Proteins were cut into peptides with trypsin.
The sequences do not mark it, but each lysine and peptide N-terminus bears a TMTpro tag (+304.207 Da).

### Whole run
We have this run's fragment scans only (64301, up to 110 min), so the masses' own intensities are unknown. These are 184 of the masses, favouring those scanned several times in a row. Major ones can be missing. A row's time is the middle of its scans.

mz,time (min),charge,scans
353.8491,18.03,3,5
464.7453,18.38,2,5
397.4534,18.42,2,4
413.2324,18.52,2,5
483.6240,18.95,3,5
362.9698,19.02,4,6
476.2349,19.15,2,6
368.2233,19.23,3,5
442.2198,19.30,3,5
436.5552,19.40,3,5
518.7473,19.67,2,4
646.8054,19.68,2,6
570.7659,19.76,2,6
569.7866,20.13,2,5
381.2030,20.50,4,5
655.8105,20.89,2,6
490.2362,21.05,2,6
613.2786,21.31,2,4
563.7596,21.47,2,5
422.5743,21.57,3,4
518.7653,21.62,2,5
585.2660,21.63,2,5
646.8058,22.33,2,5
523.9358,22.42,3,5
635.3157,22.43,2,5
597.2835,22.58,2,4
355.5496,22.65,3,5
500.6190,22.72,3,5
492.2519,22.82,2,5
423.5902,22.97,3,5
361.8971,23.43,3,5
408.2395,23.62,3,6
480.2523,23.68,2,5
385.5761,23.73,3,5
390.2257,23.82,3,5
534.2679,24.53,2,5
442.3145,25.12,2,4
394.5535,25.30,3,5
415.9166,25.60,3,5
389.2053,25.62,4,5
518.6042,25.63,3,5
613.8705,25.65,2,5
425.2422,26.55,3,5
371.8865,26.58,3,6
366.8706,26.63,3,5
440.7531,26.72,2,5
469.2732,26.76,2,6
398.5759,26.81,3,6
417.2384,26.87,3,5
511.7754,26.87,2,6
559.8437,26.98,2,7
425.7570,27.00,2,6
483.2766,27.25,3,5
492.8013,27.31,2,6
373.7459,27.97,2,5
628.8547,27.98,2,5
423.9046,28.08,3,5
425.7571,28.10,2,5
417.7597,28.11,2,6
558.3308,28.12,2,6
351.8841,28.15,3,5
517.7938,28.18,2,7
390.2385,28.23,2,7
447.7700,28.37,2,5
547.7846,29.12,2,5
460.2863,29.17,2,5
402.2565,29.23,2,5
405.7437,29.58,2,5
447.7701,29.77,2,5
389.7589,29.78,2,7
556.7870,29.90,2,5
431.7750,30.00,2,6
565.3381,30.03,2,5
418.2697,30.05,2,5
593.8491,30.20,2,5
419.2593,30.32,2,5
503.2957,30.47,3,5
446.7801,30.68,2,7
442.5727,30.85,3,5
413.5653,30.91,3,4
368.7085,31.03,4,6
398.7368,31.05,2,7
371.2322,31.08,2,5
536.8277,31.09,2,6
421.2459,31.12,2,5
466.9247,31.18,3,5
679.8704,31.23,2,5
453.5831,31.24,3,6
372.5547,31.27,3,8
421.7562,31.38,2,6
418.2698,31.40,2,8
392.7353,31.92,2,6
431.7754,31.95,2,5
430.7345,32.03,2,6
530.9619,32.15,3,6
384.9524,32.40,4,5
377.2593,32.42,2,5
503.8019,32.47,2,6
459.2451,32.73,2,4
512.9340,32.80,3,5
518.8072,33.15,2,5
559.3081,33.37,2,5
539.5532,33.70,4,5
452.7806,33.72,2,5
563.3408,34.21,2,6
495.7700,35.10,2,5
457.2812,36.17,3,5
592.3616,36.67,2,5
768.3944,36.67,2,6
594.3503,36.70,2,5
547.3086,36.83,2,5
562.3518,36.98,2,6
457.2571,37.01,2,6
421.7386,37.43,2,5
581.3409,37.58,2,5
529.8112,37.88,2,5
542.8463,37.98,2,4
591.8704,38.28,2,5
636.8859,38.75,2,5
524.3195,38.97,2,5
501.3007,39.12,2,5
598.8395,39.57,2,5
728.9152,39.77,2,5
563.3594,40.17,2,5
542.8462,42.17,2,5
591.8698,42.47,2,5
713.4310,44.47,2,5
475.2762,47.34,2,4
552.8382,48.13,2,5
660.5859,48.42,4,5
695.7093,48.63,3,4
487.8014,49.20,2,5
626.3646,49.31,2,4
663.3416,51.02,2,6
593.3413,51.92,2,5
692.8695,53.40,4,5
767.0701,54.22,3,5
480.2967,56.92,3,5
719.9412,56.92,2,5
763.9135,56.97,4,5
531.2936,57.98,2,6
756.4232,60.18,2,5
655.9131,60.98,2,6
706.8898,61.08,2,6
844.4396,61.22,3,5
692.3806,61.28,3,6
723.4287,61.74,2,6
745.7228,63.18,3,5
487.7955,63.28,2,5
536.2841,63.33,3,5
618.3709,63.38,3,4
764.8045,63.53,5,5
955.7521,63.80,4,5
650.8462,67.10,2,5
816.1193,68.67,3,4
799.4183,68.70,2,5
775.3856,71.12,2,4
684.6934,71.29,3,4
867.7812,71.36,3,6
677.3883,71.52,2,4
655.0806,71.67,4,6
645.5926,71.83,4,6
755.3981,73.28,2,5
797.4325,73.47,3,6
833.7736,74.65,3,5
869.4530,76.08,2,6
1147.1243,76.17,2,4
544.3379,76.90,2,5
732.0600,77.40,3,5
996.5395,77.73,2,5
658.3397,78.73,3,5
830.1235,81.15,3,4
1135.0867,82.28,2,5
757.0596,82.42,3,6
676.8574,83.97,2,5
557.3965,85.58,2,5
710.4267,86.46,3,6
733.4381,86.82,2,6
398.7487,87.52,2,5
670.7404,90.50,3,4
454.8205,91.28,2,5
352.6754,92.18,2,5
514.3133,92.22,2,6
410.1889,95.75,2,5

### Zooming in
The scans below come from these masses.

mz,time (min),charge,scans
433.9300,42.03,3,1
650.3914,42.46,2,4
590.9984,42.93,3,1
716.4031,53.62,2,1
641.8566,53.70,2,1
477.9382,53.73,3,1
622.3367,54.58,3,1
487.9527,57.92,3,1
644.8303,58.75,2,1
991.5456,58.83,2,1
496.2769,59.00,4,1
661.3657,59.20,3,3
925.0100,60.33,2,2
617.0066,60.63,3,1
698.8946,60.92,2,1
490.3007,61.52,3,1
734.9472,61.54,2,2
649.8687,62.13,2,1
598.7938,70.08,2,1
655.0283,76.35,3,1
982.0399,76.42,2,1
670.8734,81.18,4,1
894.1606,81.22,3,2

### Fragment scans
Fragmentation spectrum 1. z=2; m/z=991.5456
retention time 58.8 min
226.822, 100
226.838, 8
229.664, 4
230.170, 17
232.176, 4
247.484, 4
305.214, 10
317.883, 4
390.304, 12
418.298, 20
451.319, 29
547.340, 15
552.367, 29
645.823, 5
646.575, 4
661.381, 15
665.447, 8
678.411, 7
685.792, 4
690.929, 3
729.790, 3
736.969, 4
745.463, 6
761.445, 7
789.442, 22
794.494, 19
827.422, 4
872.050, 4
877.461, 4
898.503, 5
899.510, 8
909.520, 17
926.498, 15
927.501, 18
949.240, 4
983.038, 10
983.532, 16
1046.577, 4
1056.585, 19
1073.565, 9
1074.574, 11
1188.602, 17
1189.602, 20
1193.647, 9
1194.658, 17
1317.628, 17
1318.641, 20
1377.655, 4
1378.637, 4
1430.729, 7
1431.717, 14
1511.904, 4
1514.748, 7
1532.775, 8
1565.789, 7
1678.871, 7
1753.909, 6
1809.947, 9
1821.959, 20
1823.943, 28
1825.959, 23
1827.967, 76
Interpreted peaks: 451.319: y1; 552.367: y2; 665.447: y3; 794.494: y4; 909.520: y5; 1056.585: y6; 1193.647: y7; 418.298: b1; 547.340: b2; 661.381: b3; 789.442: b4; 926.498: b5; 1073.565: b6; 1188.602: b7; 1317.628: b8; 1430.729: b9; 1514.748: b10-NH3; 390.304: a1; 761.445: a4; 898.503: a5; 983.038: parent-NH3^2+; 305.214: cleaved tag; 983.532: parent-NH3^2+ iso1; 1074.574: b6 iso1; 1189.602: b7 iso1; 1318.641: b8 iso1
Ranked matches: {"LENQHFDEITK": 0.99}

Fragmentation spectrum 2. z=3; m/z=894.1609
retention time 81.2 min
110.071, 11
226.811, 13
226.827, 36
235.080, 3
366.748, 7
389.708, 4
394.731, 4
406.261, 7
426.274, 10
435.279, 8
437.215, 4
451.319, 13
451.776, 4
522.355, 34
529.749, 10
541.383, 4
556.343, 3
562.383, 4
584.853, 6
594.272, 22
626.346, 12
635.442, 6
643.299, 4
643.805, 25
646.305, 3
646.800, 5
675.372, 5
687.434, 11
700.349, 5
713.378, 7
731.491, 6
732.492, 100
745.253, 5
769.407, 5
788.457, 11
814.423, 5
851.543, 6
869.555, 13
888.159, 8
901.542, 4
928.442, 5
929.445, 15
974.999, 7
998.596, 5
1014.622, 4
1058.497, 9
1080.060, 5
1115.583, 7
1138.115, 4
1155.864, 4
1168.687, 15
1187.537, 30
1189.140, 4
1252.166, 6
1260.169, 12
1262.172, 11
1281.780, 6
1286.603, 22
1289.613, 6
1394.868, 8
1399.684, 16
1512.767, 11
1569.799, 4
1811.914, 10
Interpreted peaks: 451.319: y1; 522.355: y2; 635.442: y3; 732.492: y4; 366.748: y4^2+; 869.555: y5; 435.279: y5^2+; 998.596: y6; 556.343: y7^2+; 1168.687: y8; 584.853: y8^2+; 1281.780: y9; 1394.868: y10; 1138.115: y18^2+; 406.261: b1; 626.346: b3; 713.378: b4; 814.423: b5; 929.445: b6; 1058.497: b7; 1187.537: b8; 1286.603: b9; 1399.684: b10; 1512.767: b11; 1569.799: b12; 1811.914: b14; 974.999: b15^2+; 1080.060: b17^2+; 1115.583: b18^2+; 888.159: parent-H2O^3+; 437.215: internal GLEH; 110.071: Imm-H
Ranked matches: {"TGYSTDEEVLLGLEHPIAK": 0.99}

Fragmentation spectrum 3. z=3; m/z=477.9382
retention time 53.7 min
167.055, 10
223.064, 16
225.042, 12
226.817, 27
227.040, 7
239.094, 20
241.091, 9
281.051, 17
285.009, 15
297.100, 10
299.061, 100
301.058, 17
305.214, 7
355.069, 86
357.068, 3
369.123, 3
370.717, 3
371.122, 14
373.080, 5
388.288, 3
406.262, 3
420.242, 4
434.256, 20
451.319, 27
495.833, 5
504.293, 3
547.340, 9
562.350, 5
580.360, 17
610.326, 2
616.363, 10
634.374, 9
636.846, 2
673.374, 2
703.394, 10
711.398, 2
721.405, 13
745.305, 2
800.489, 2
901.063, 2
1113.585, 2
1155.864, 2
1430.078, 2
Interpreted peaks: 451.319: y1; 580.360: y2; 711.398: y3; 434.256: b1; 547.340: b2; 634.374: b3; 721.405: b4; 562.350: y2-H2O; 616.363: b3-H2O; 703.394: b4-H2O; 406.262: a1; 305.214: cleaved tag
Ranked matches: {"ELSSMEK": 0.99}

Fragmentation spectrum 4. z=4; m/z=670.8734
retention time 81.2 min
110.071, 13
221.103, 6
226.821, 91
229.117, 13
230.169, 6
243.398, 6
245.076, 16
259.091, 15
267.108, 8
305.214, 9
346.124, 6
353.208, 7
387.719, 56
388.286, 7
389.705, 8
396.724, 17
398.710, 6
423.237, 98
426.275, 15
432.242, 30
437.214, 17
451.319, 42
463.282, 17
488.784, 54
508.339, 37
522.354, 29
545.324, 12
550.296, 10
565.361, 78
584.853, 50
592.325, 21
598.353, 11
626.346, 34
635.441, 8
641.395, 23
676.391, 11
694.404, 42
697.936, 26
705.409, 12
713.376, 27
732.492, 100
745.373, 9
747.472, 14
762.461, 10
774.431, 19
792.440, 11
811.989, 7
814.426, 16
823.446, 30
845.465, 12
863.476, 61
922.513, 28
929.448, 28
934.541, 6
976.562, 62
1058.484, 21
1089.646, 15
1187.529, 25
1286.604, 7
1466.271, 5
Same neutral mass as scan 2, in a different charge state and at about the same time. Recurring here: that scan's b7, b8, b9, y1, y2, y3, y4 and y8^2+.
Interpreted peaks: 451.319: y1; 522.354: y2; 635.441: y3; 732.492: y4; 584.853: y8^2+; 641.395: y9^2+; 697.936: y10^2+; 747.472: y11^2+; 811.989: y12^2+; 463.282: b2; 626.346: b3; 713.376: b4; 814.426: b5; 929.448: b6; 1058.484: b7; 1187.529: b8; 1286.604: b9; 598.353: a3; 346.124: internal TDE; 437.214: internal GLEH; 110.071: Imm-H; 305.214: cleaved tag
Ranked matches: {"TGYSTDEEVLLGLEHPIAK": 0.99}

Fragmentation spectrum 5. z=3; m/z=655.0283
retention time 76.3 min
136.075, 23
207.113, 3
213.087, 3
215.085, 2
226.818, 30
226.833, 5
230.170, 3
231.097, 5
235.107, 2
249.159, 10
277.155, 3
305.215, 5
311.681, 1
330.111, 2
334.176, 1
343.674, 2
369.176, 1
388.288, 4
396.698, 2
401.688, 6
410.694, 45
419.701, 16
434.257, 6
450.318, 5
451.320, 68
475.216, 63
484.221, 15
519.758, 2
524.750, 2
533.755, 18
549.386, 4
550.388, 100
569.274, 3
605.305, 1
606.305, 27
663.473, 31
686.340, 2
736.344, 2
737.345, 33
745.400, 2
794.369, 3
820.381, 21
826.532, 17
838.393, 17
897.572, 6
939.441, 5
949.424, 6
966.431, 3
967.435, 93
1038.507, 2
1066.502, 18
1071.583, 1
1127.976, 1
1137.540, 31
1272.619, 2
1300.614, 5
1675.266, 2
Interpreted peaks: 451.320: y1; 550.388: y2; 663.473: y3; 826.532: y4; 897.572: y5; 434.257: b1; 606.305: b3; 737.345: b4; 838.393: b5; 967.435: b6; 1066.502: b7; 1137.540: b8; 1300.614: b9; 820.381: b5-H2O; 949.424: b6-H2O; 939.441: a6; 1038.507: a7; 207.113: internal AY-CO; 213.087: internal TE-H2O; 231.097: internal TE; 235.107: internal AY; 249.159: internal YI-CO; 277.155: internal YI; 334.176: internal VAY; 136.075: Imm-Y; 305.215: cleaved tag
Ranked matches: {"EGDMTEVAYIVK": 0.99}

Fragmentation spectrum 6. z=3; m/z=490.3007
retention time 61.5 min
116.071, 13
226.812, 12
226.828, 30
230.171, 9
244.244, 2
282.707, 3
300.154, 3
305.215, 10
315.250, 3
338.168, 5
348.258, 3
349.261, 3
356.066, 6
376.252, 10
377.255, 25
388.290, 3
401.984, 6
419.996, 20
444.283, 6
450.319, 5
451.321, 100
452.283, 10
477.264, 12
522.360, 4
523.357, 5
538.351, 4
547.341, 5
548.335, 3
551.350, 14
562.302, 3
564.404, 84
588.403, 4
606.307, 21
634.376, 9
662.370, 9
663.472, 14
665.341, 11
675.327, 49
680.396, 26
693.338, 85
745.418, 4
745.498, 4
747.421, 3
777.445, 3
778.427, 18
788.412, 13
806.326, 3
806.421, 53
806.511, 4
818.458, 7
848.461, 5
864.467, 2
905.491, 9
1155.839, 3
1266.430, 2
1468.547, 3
Interpreted peaks: 451.321: y1; 564.404: y2; 282.707: y2^2+; 663.472: y3; 477.264: b2; 606.307: b3; 693.338: b4; 806.421: b5; 905.491: b6; 675.327: b4-H2O; 788.412: b5-H2O; 665.341: a4; 778.427: a5; 305.215: cleaved tag
Ranked matches: {"GDESLVIK": 0.99}

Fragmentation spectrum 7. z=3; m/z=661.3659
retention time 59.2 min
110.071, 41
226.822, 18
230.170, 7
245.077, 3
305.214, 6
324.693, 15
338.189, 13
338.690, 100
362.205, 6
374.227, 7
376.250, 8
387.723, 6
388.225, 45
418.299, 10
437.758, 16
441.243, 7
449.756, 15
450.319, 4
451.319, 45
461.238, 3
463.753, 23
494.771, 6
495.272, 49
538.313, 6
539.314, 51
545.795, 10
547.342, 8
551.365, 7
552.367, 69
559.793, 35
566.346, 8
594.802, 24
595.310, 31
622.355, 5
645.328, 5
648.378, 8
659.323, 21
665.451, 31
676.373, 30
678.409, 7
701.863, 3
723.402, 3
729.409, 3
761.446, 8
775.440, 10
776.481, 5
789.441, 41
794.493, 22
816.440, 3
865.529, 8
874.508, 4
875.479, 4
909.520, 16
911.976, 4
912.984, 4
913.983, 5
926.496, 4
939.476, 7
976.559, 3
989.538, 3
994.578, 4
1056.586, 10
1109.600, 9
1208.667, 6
The same neutral mass as scan 1, in a different charge state and at about the same time. The peaks in common include scan 1's b4, b5, y1, y2, y3, y4, y5 and y6.
Interpreted peaks: 451.319: y1; 552.367: y2; 665.451: y3; 794.493: y4; 909.520: y5; 1056.586: y6; 441.243: y8^3+; 418.299: b1; 547.342: b2; 789.441: b4; 926.496: b5; 463.753: b5^2+; 594.802: b7^2+; 659.323: b8^2+; 776.481: y4-H2O; 761.446: a4; 110.071: Imm-H; 305.214: cleaved tag
Ranked matches: {"LENQHFDEITK": 0.99}

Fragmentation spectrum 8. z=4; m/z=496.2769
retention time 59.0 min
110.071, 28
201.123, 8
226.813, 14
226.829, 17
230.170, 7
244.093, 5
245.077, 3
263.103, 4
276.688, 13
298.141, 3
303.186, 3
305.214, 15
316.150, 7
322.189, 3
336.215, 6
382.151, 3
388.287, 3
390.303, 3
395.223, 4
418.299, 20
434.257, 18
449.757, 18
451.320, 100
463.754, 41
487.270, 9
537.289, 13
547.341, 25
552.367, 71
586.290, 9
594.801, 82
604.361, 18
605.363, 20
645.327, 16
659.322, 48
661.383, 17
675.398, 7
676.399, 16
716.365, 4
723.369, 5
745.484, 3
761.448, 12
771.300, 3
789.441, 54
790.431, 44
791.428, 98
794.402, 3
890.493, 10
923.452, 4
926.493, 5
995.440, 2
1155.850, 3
Same neutral mass as scan 1, at another charge and at about the same time. Shared peaks include scan 1's b1, b2, b3, b4, b5, y1 and y2.
Interpreted peaks: 451.320: y1; 552.367: y2; 276.688: y2^2+; 418.299: b1; 547.341: b2; 661.383: b3; 789.441: b4; 926.493: b5; 463.754: b5^2+; 537.289: b6^2+; 594.801: b7^2+; 659.322: b8^2+; 586.290: b7-NH3^2+; 390.303: a1; 761.448: a4; 244.093: internal EN; 245.077: internal DE; 263.103: internal FD; 110.071: Imm-H; 305.214: cleaved tag
Ranked matches: {"LENQHFDEITK": 0.99}

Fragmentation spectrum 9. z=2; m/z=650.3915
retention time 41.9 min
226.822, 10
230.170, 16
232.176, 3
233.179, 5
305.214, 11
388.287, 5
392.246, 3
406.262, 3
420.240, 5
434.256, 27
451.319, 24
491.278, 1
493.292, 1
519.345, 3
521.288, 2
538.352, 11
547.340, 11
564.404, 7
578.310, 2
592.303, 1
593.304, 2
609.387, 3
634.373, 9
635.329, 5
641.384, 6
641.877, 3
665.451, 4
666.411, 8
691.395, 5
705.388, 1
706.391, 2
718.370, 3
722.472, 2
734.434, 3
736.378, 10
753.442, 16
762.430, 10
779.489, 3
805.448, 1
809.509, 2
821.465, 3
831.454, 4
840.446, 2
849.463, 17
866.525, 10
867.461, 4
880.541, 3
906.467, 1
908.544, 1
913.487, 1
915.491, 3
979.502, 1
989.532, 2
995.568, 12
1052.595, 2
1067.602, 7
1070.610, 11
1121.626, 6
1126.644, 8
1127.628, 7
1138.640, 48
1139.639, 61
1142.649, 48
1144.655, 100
Interpreted peaks: 451.319: y1; 538.352: y2; 609.387: y3; 666.411: y4; 753.442: y5; 866.525: y6; 434.256: b1; 547.340: b2; 634.373: b3; 691.395: b4; 762.430: b5; 849.463: b6; 831.454: b6-H2O; 406.262: a1; 519.345: a2; 734.434: a5; 821.465: a6; 641.384: parent-H2O^2+; 641.877: parent-NH3^2+; 305.214: cleaved tag
Ranked matches: {"EISGASK": 0.99}

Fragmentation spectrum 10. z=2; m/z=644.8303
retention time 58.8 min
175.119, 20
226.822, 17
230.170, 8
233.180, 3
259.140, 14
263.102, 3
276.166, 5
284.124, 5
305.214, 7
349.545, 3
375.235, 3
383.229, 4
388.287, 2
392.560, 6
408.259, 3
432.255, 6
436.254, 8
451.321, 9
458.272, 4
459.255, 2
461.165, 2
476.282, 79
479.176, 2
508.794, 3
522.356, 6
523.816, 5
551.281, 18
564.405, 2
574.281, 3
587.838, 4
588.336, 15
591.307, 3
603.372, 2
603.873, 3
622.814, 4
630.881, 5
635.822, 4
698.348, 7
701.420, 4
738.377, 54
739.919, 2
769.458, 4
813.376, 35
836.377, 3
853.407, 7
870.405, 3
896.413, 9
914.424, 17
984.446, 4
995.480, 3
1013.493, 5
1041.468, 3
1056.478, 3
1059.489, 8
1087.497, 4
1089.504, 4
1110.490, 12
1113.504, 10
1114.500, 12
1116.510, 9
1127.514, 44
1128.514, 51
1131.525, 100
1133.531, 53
Interpreted peaks: 175.119: y1; 276.166: y2; 375.235: y3; 476.282: y4; 591.307: y5; 738.377: y6; 853.407: y7; 436.254: b1; 551.281: b2; 698.348: b3; 813.376: b4; 914.424: b5; 1013.493: b6; 259.140: y2-NH3; 458.272: y4-H2O; 459.255: y4-NH3; 574.281: y5-NH3; 836.377: y7-NH3; 896.413: b5-H2O; 995.480: b6-H2O; 408.259: a1; 635.822: parent-H2O^2+; 263.102: internal DF; 479.176: internal DFDT; 305.214: cleaved tag
Ranked matches: {"MDFDTVTR": 0.99}

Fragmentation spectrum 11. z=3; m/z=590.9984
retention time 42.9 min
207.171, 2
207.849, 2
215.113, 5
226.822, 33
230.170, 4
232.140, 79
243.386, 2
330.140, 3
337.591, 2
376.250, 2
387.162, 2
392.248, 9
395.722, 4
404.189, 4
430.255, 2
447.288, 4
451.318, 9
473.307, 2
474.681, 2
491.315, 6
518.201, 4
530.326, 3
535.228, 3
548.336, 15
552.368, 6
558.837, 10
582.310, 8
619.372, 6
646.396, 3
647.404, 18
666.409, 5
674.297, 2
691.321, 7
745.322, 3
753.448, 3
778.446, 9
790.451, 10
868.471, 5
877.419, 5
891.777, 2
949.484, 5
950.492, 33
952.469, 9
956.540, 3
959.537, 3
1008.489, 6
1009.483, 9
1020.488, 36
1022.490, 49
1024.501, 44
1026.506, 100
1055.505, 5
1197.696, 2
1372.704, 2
Interpreted peaks: 451.318: y1; 552.368: y2; 666.409: y3; 753.448: y4; 868.471: y5; 376.250: b1; 447.288: b2; 548.336: b3; 619.372: b4; 530.326: b3-H2O
Ranked matches: {"AATANGIDSNTK": 0.90}

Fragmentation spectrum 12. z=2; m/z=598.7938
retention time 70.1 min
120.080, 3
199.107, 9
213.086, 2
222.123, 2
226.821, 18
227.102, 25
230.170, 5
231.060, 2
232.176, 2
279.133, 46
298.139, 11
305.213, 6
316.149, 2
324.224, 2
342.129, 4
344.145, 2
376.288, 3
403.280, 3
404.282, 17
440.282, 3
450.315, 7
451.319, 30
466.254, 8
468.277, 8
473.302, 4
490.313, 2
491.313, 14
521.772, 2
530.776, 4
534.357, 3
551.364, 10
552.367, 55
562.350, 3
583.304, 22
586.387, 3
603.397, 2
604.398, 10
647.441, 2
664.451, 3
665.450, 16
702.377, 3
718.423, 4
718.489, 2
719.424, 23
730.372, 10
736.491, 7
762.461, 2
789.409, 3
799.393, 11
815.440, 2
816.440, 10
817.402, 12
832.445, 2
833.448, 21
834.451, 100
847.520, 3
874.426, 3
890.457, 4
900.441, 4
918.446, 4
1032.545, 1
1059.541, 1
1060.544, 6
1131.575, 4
Interpreted peaks: 279.133: y2; 468.277: b1; 583.304: b2; 730.372: b3; 817.402: b4; 918.446: b5; 799.393: b4-H2O; 900.441: b5-H2O; 440.282: a1; 702.377: a3; 789.409: a4; 890.457: a5; 120.080: Imm-F; 305.213: cleaved tag
Ranked matches: {"YDFSTPY": 0.95}

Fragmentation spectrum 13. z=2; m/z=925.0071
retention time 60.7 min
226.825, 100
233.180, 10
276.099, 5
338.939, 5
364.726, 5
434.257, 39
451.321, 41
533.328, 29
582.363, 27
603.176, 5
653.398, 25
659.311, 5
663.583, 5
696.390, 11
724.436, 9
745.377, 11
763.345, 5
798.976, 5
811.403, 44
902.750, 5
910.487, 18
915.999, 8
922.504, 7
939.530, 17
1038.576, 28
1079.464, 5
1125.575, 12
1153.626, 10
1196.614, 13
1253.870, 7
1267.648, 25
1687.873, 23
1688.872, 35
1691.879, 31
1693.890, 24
Interpreted peaks: 451.321: y1; 582.363: y2; 653.398: y3; 724.436: y4; 939.530: y6; 1153.626: y8; 434.257: b1; 533.328: b2; 696.390: b3; 910.487: b5; 1125.575: b7; 1196.614: b8; 1267.648: b9; 922.504: y6-NH3; 915.999: parent-H2O^2+
Ranked matches: {"EVYDVQSAAMK": 0.99}

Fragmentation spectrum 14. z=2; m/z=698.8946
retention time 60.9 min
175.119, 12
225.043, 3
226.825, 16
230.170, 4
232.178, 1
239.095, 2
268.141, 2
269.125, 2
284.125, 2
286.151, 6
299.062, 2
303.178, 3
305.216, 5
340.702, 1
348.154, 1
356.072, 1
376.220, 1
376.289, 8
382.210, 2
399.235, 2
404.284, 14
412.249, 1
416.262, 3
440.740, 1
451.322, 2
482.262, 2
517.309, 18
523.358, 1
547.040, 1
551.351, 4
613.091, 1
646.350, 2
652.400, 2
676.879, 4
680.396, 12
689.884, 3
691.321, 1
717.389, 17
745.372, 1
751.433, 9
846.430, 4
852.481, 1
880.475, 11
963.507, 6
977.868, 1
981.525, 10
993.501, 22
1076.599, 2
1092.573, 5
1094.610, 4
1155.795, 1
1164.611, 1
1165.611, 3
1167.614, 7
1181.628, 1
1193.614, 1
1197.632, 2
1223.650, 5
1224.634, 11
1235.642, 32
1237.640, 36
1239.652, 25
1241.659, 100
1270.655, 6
Interpreted peaks: 175.119: y1; 303.178: y2; 416.262: y3; 517.309: y4; 646.350: y5; 717.389: y6; 846.430: y7; 993.501: y8; 404.284: b1; 551.351: b2; 680.396: b3; 751.433: b4; 880.475: b5; 981.525: b6; 1094.610: b7; 286.151: y2-NH3; 399.235: y3-NH3; 963.507: b6-H2O; 1076.599: b7-H2O; 376.289: a1; 523.358: a2; 652.400: a3; 852.481: a5; 689.884: parent-H2O^2+; 348.154: internal FEA; 305.216: cleaved tag
Ranked matches: {"VFEAETLQR": 0.99}

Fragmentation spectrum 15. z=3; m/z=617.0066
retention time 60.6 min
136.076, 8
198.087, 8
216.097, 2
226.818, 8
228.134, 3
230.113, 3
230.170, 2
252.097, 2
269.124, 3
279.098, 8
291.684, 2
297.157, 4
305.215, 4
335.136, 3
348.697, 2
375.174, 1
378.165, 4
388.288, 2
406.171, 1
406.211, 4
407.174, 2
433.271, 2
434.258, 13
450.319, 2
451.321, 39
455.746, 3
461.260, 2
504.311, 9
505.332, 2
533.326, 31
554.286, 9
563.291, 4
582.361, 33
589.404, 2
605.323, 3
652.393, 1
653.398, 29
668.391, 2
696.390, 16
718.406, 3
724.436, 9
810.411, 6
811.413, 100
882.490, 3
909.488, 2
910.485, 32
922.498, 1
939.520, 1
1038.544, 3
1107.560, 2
Same neutral mass as scan 13, at another charge and at about the same time. The peaks in common include that scan's b2, b3, b5, y1, y2, y3, y4 and y6.
Interpreted peaks: 451.321: y1; 582.361: y2; 291.684: y2^2+; 653.398: y3; 724.436: y4; 939.520: y6; 434.258: b1; 533.326: b2; 696.390: b3; 811.413: b4; 910.485: b5; 1038.544: b6; 922.498: y6-NH3; 461.260: y6-H2O^2+; 1107.560: b7-H2O; 505.332: a2; 668.391: a3; 882.490: a5; 198.087: internal QS-H2O; 216.097: internal QS; 228.134: internal VQ; 230.113: internal SAA; 279.098: internal YD; 378.165: internal VYD; 136.076: Imm-Y; 305.215: cleaved tag
Ranked matches: {"EVYDVQSAAMK": 0.99}

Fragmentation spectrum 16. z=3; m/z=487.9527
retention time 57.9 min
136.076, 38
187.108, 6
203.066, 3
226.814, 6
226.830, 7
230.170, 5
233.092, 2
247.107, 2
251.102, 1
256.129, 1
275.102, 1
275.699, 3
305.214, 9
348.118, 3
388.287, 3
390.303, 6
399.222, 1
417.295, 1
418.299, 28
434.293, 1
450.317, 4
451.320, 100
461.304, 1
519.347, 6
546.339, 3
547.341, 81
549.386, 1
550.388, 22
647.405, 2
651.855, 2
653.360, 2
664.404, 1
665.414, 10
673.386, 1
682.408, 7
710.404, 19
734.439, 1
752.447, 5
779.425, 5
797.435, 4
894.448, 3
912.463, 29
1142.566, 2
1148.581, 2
Interpreted peaks: 451.320: y1; 550.388: y2; 275.699: y2^2+; 665.414: y3; 752.447: y4; 418.299: b1; 547.341: b2; 710.404: b3; 797.435: b4; 912.463: b5; 434.293: y1-NH3; 647.405: y3-H2O; 734.439: y4-H2O; 779.425: b4-H2O; 894.448: b5-H2O; 390.303: a1; 519.347: a2; 682.408: a3; 203.066: internal SD; 233.092: internal YS-H2O; 251.102: internal YS; 136.076: Imm-Y; 305.214: cleaved tag
Ranked matches: {"LEYSDVK": 0.99}

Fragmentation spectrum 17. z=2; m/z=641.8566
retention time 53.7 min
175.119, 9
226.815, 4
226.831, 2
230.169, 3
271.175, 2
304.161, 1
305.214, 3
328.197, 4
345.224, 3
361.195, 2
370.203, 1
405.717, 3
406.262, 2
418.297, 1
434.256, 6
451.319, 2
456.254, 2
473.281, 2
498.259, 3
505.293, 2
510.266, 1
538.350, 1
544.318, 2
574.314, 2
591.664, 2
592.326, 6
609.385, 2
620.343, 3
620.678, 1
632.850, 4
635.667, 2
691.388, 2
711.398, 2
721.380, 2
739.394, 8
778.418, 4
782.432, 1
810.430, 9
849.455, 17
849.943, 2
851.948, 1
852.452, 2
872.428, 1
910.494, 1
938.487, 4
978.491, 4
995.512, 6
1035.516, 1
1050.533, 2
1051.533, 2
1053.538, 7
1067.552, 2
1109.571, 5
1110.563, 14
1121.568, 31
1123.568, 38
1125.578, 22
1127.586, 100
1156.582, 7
Interpreted peaks: 175.119: y1; 345.224: y3; 473.281: y4; 544.318: y5; 691.388: y6; 778.418: y7; 849.455: y8; 434.256: b1; 505.293: b2; 592.326: b3; 739.394: b4; 810.430: b5; 938.487: b6; 995.512: b7; 271.175: y2-NH3; 328.197: y3-NH3; 456.254: y4-NH3; 574.314: b3-H2O; 721.380: b4-H2O; 978.491: b7-NH3; 406.262: a1; 711.398: a4; 782.432: a5; 910.494: a6; 632.850: parent-H2O^2+; 305.214: cleaved tag
Ranked matches: {"EASFAQGLR": 0.99}

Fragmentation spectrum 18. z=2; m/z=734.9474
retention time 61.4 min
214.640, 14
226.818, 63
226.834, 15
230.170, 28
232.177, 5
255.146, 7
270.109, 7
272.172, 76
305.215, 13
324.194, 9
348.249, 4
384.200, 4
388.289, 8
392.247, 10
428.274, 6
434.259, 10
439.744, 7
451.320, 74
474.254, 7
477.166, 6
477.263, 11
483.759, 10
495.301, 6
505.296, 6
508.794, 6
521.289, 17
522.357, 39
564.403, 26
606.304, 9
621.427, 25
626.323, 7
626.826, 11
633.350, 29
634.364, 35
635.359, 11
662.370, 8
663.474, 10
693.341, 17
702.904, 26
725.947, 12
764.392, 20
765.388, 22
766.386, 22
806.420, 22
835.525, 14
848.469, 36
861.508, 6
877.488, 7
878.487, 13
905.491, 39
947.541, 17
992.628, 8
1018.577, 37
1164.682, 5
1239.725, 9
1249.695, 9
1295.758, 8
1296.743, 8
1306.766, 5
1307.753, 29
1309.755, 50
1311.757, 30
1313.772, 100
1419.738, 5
Same neutral mass as scan 6, at another charge and at about the same time. Shared peaks include that scan's b2, b3, b4, b5, b6, y1, y2 and y3.
Interpreted peaks: 451.320: y1; 564.403: y2; 663.474: y3; 992.628: y6; 477.263: b2; 606.304: b3; 693.341: b4; 806.420: b5; 905.491: b6; 1018.577: b7; 725.947: parent-H2O^2+; 305.215: cleaved tag
Ranked matches: {"GDESLVIK": 0.98}

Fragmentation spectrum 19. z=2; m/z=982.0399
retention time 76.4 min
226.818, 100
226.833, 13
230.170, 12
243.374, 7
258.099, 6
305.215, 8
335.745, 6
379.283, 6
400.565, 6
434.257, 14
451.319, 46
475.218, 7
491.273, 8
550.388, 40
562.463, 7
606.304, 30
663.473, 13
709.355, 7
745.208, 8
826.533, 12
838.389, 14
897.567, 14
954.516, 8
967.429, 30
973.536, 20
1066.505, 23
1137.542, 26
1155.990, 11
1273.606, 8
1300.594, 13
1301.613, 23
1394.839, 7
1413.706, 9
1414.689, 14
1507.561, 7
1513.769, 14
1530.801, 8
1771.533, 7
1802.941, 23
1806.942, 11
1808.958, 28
The same neutral mass as scan 5, at another charge and at about the same time. The peaks in common include that scan's b7, b8, b9, y1, y2, y3, y4 and y5.
Interpreted peaks: 451.319: y1; 550.388: y2; 663.473: y3; 826.533: y4; 897.567: y5; 434.257: b1; 491.273: b2; 606.304: b3; 838.389: b5; 967.429: b6; 1066.505: b7; 1137.542: b8; 1300.594: b9; 1413.706: b10; 973.536: parent-NH3^2+; 305.215: cleaved tag
Ranked matches: {"EGDMTEVAYIVK": 0.99}

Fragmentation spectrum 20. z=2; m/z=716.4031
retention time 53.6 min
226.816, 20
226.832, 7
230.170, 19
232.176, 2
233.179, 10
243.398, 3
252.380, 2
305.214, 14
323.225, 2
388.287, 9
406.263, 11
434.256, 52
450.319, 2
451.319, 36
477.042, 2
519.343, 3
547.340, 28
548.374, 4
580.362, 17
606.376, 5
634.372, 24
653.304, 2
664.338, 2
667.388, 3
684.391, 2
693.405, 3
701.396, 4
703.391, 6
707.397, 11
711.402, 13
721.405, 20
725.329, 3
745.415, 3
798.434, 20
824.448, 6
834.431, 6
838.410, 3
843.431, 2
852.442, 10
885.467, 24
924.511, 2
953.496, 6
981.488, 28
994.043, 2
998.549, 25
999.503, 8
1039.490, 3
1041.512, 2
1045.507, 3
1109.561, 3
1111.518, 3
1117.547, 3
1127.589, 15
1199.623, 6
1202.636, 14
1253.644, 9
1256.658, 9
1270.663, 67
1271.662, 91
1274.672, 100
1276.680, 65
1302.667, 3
The same neutral mass as scan 3, at another charge and at about the same time. Recurring here: scan 3's b1, b2, b3, b4, y1, y2 and y3.
Interpreted peaks: 451.319: y1; 580.362: y2; 711.402: y3; 798.434: y4; 885.467: y5; 998.549: y6; 434.256: b1; 547.340: b2; 634.372: b3; 721.405: b4; 852.442: b5; 981.488: b6; 703.391: b4-H2O; 834.431: b5-H2O; 406.263: a1; 519.343: a2; 606.376: a3; 693.405: a4; 824.448: a5; 953.496: a6; 707.397: parent-H2O^2+; 305.214: cleaved tag
Ranked matches: {"ELSSMEK": 0.99}

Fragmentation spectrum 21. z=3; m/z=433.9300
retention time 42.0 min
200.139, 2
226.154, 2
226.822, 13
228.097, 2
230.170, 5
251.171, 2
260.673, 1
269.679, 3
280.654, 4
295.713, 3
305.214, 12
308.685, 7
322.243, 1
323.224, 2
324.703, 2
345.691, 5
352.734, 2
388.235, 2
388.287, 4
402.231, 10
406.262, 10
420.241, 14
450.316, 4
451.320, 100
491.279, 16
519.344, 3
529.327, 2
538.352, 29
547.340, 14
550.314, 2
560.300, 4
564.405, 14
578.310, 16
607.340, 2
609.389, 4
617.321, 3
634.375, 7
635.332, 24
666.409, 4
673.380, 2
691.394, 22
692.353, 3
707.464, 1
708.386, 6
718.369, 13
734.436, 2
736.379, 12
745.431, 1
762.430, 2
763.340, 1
The same neutral mass as scan 9, at another charge and at about the same time. Shared peaks include scan 9's b2, b3, b4, b5, y1, y2, y3 and y4.
Interpreted peaks: 451.320: y1; 538.352: y2; 269.679: y2^2+; 609.389: y3; 666.409: y4; 547.340: b2; 634.375: b3; 691.394: b4; 762.430: b5; 260.673: y2-H2O^2+; 324.703: y4-H2O^2+; 529.327: b2-H2O; 673.380: b4-H2O; 406.262: a1; 519.344: a2; 734.436: a5; 305.214: cleaved tag
Ranked matches: {"EISGASK": 0.95}

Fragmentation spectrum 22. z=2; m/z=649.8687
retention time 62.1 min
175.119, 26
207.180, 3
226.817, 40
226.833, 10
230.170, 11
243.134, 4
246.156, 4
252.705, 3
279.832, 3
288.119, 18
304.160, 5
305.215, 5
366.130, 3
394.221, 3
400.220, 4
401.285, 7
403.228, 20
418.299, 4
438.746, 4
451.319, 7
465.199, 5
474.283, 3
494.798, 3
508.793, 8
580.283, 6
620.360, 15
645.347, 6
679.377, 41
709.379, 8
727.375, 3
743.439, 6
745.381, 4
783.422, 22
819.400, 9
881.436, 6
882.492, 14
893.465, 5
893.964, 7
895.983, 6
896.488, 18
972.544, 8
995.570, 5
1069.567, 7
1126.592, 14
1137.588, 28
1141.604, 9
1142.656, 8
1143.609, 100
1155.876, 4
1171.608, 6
Interpreted peaks: 175.119: y1; 304.160: y2; 679.377: y5; 881.436: y7; 418.299: b1; 620.360: b3; 783.422: b4; 882.492: b5; 995.570: b6; 400.220: y3-NH3; 366.130: internal SDY; 465.199: internal SDYV; 305.215: cleaved tag
Ranked matches: {"ISDYVIER": 0.85}

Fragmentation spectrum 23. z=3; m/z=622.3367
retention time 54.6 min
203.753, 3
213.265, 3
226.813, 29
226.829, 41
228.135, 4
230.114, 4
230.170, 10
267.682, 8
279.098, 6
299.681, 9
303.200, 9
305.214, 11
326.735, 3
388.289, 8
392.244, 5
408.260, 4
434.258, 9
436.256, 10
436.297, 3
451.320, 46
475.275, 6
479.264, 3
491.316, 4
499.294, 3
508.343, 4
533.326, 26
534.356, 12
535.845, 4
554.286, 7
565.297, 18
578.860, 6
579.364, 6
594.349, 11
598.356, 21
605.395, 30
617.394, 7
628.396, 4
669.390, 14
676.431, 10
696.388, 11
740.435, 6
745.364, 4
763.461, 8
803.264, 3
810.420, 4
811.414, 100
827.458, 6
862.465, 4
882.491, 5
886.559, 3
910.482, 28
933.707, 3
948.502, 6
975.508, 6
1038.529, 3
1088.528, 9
Compared with scan 13, this peptide measures about 15.99 Da heavier. The peaks in common include that scan's b1, b2, b3, b5 and y1. Shifted by that mass: that scan's y2 to 598.356, y3 to 669.390, y4 to 740.435.
Interpreted peaks: 451.320: y1; 598.356: y2; 299.681: y2^2+; 669.390: y3; 740.435: y4; 827.458: y5; 434.258: b1; 533.326: b2; 696.388: b3; 811.414: b4; 910.482: b5; 534.356: y2-CH4SO; 267.682: y2-CH4SO^2+; 605.395: y3-CH4SO; 676.431: y4-CH4SO; 763.461: y5-CH4SO; 882.491: a5; 228.135: internal VQ; 230.114: internal SAA; 279.098: internal YD; 305.214: cleaved tag
Ranked matches: {"EVYDVQSAAM[Oxidation]K": 0.99}

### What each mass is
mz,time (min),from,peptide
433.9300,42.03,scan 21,EISGASK
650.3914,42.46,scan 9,EISGASK
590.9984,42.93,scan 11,AATANGIDSNTK
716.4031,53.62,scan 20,ELSSMEK
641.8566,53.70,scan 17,EASFAQGLR
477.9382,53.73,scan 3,ELSSMEK
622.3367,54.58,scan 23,EVYDVQSAAM[Oxidation]K
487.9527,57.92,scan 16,LEYSDVK
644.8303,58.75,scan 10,MDFDTVTR
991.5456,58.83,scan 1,LENQHFDEITK
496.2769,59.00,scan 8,LENQHFDEITK
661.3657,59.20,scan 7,LENQHFDEITK
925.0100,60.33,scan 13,EVYDVQSAAMK
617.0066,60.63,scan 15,EVYDVQSAAMK
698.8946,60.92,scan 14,VFEAETLQR
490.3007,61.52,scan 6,GDESLVIK
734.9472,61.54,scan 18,GDESLVIK
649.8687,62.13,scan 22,ISDYVIER
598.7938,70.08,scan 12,YDFSTPY
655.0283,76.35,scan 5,EGDMTEVAYIVK
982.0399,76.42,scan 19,EGDMTEVAYIVK
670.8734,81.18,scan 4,TGYSTDEEVLLGLEHPIAK
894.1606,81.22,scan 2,TGYSTDEEVLLGLEHPIAK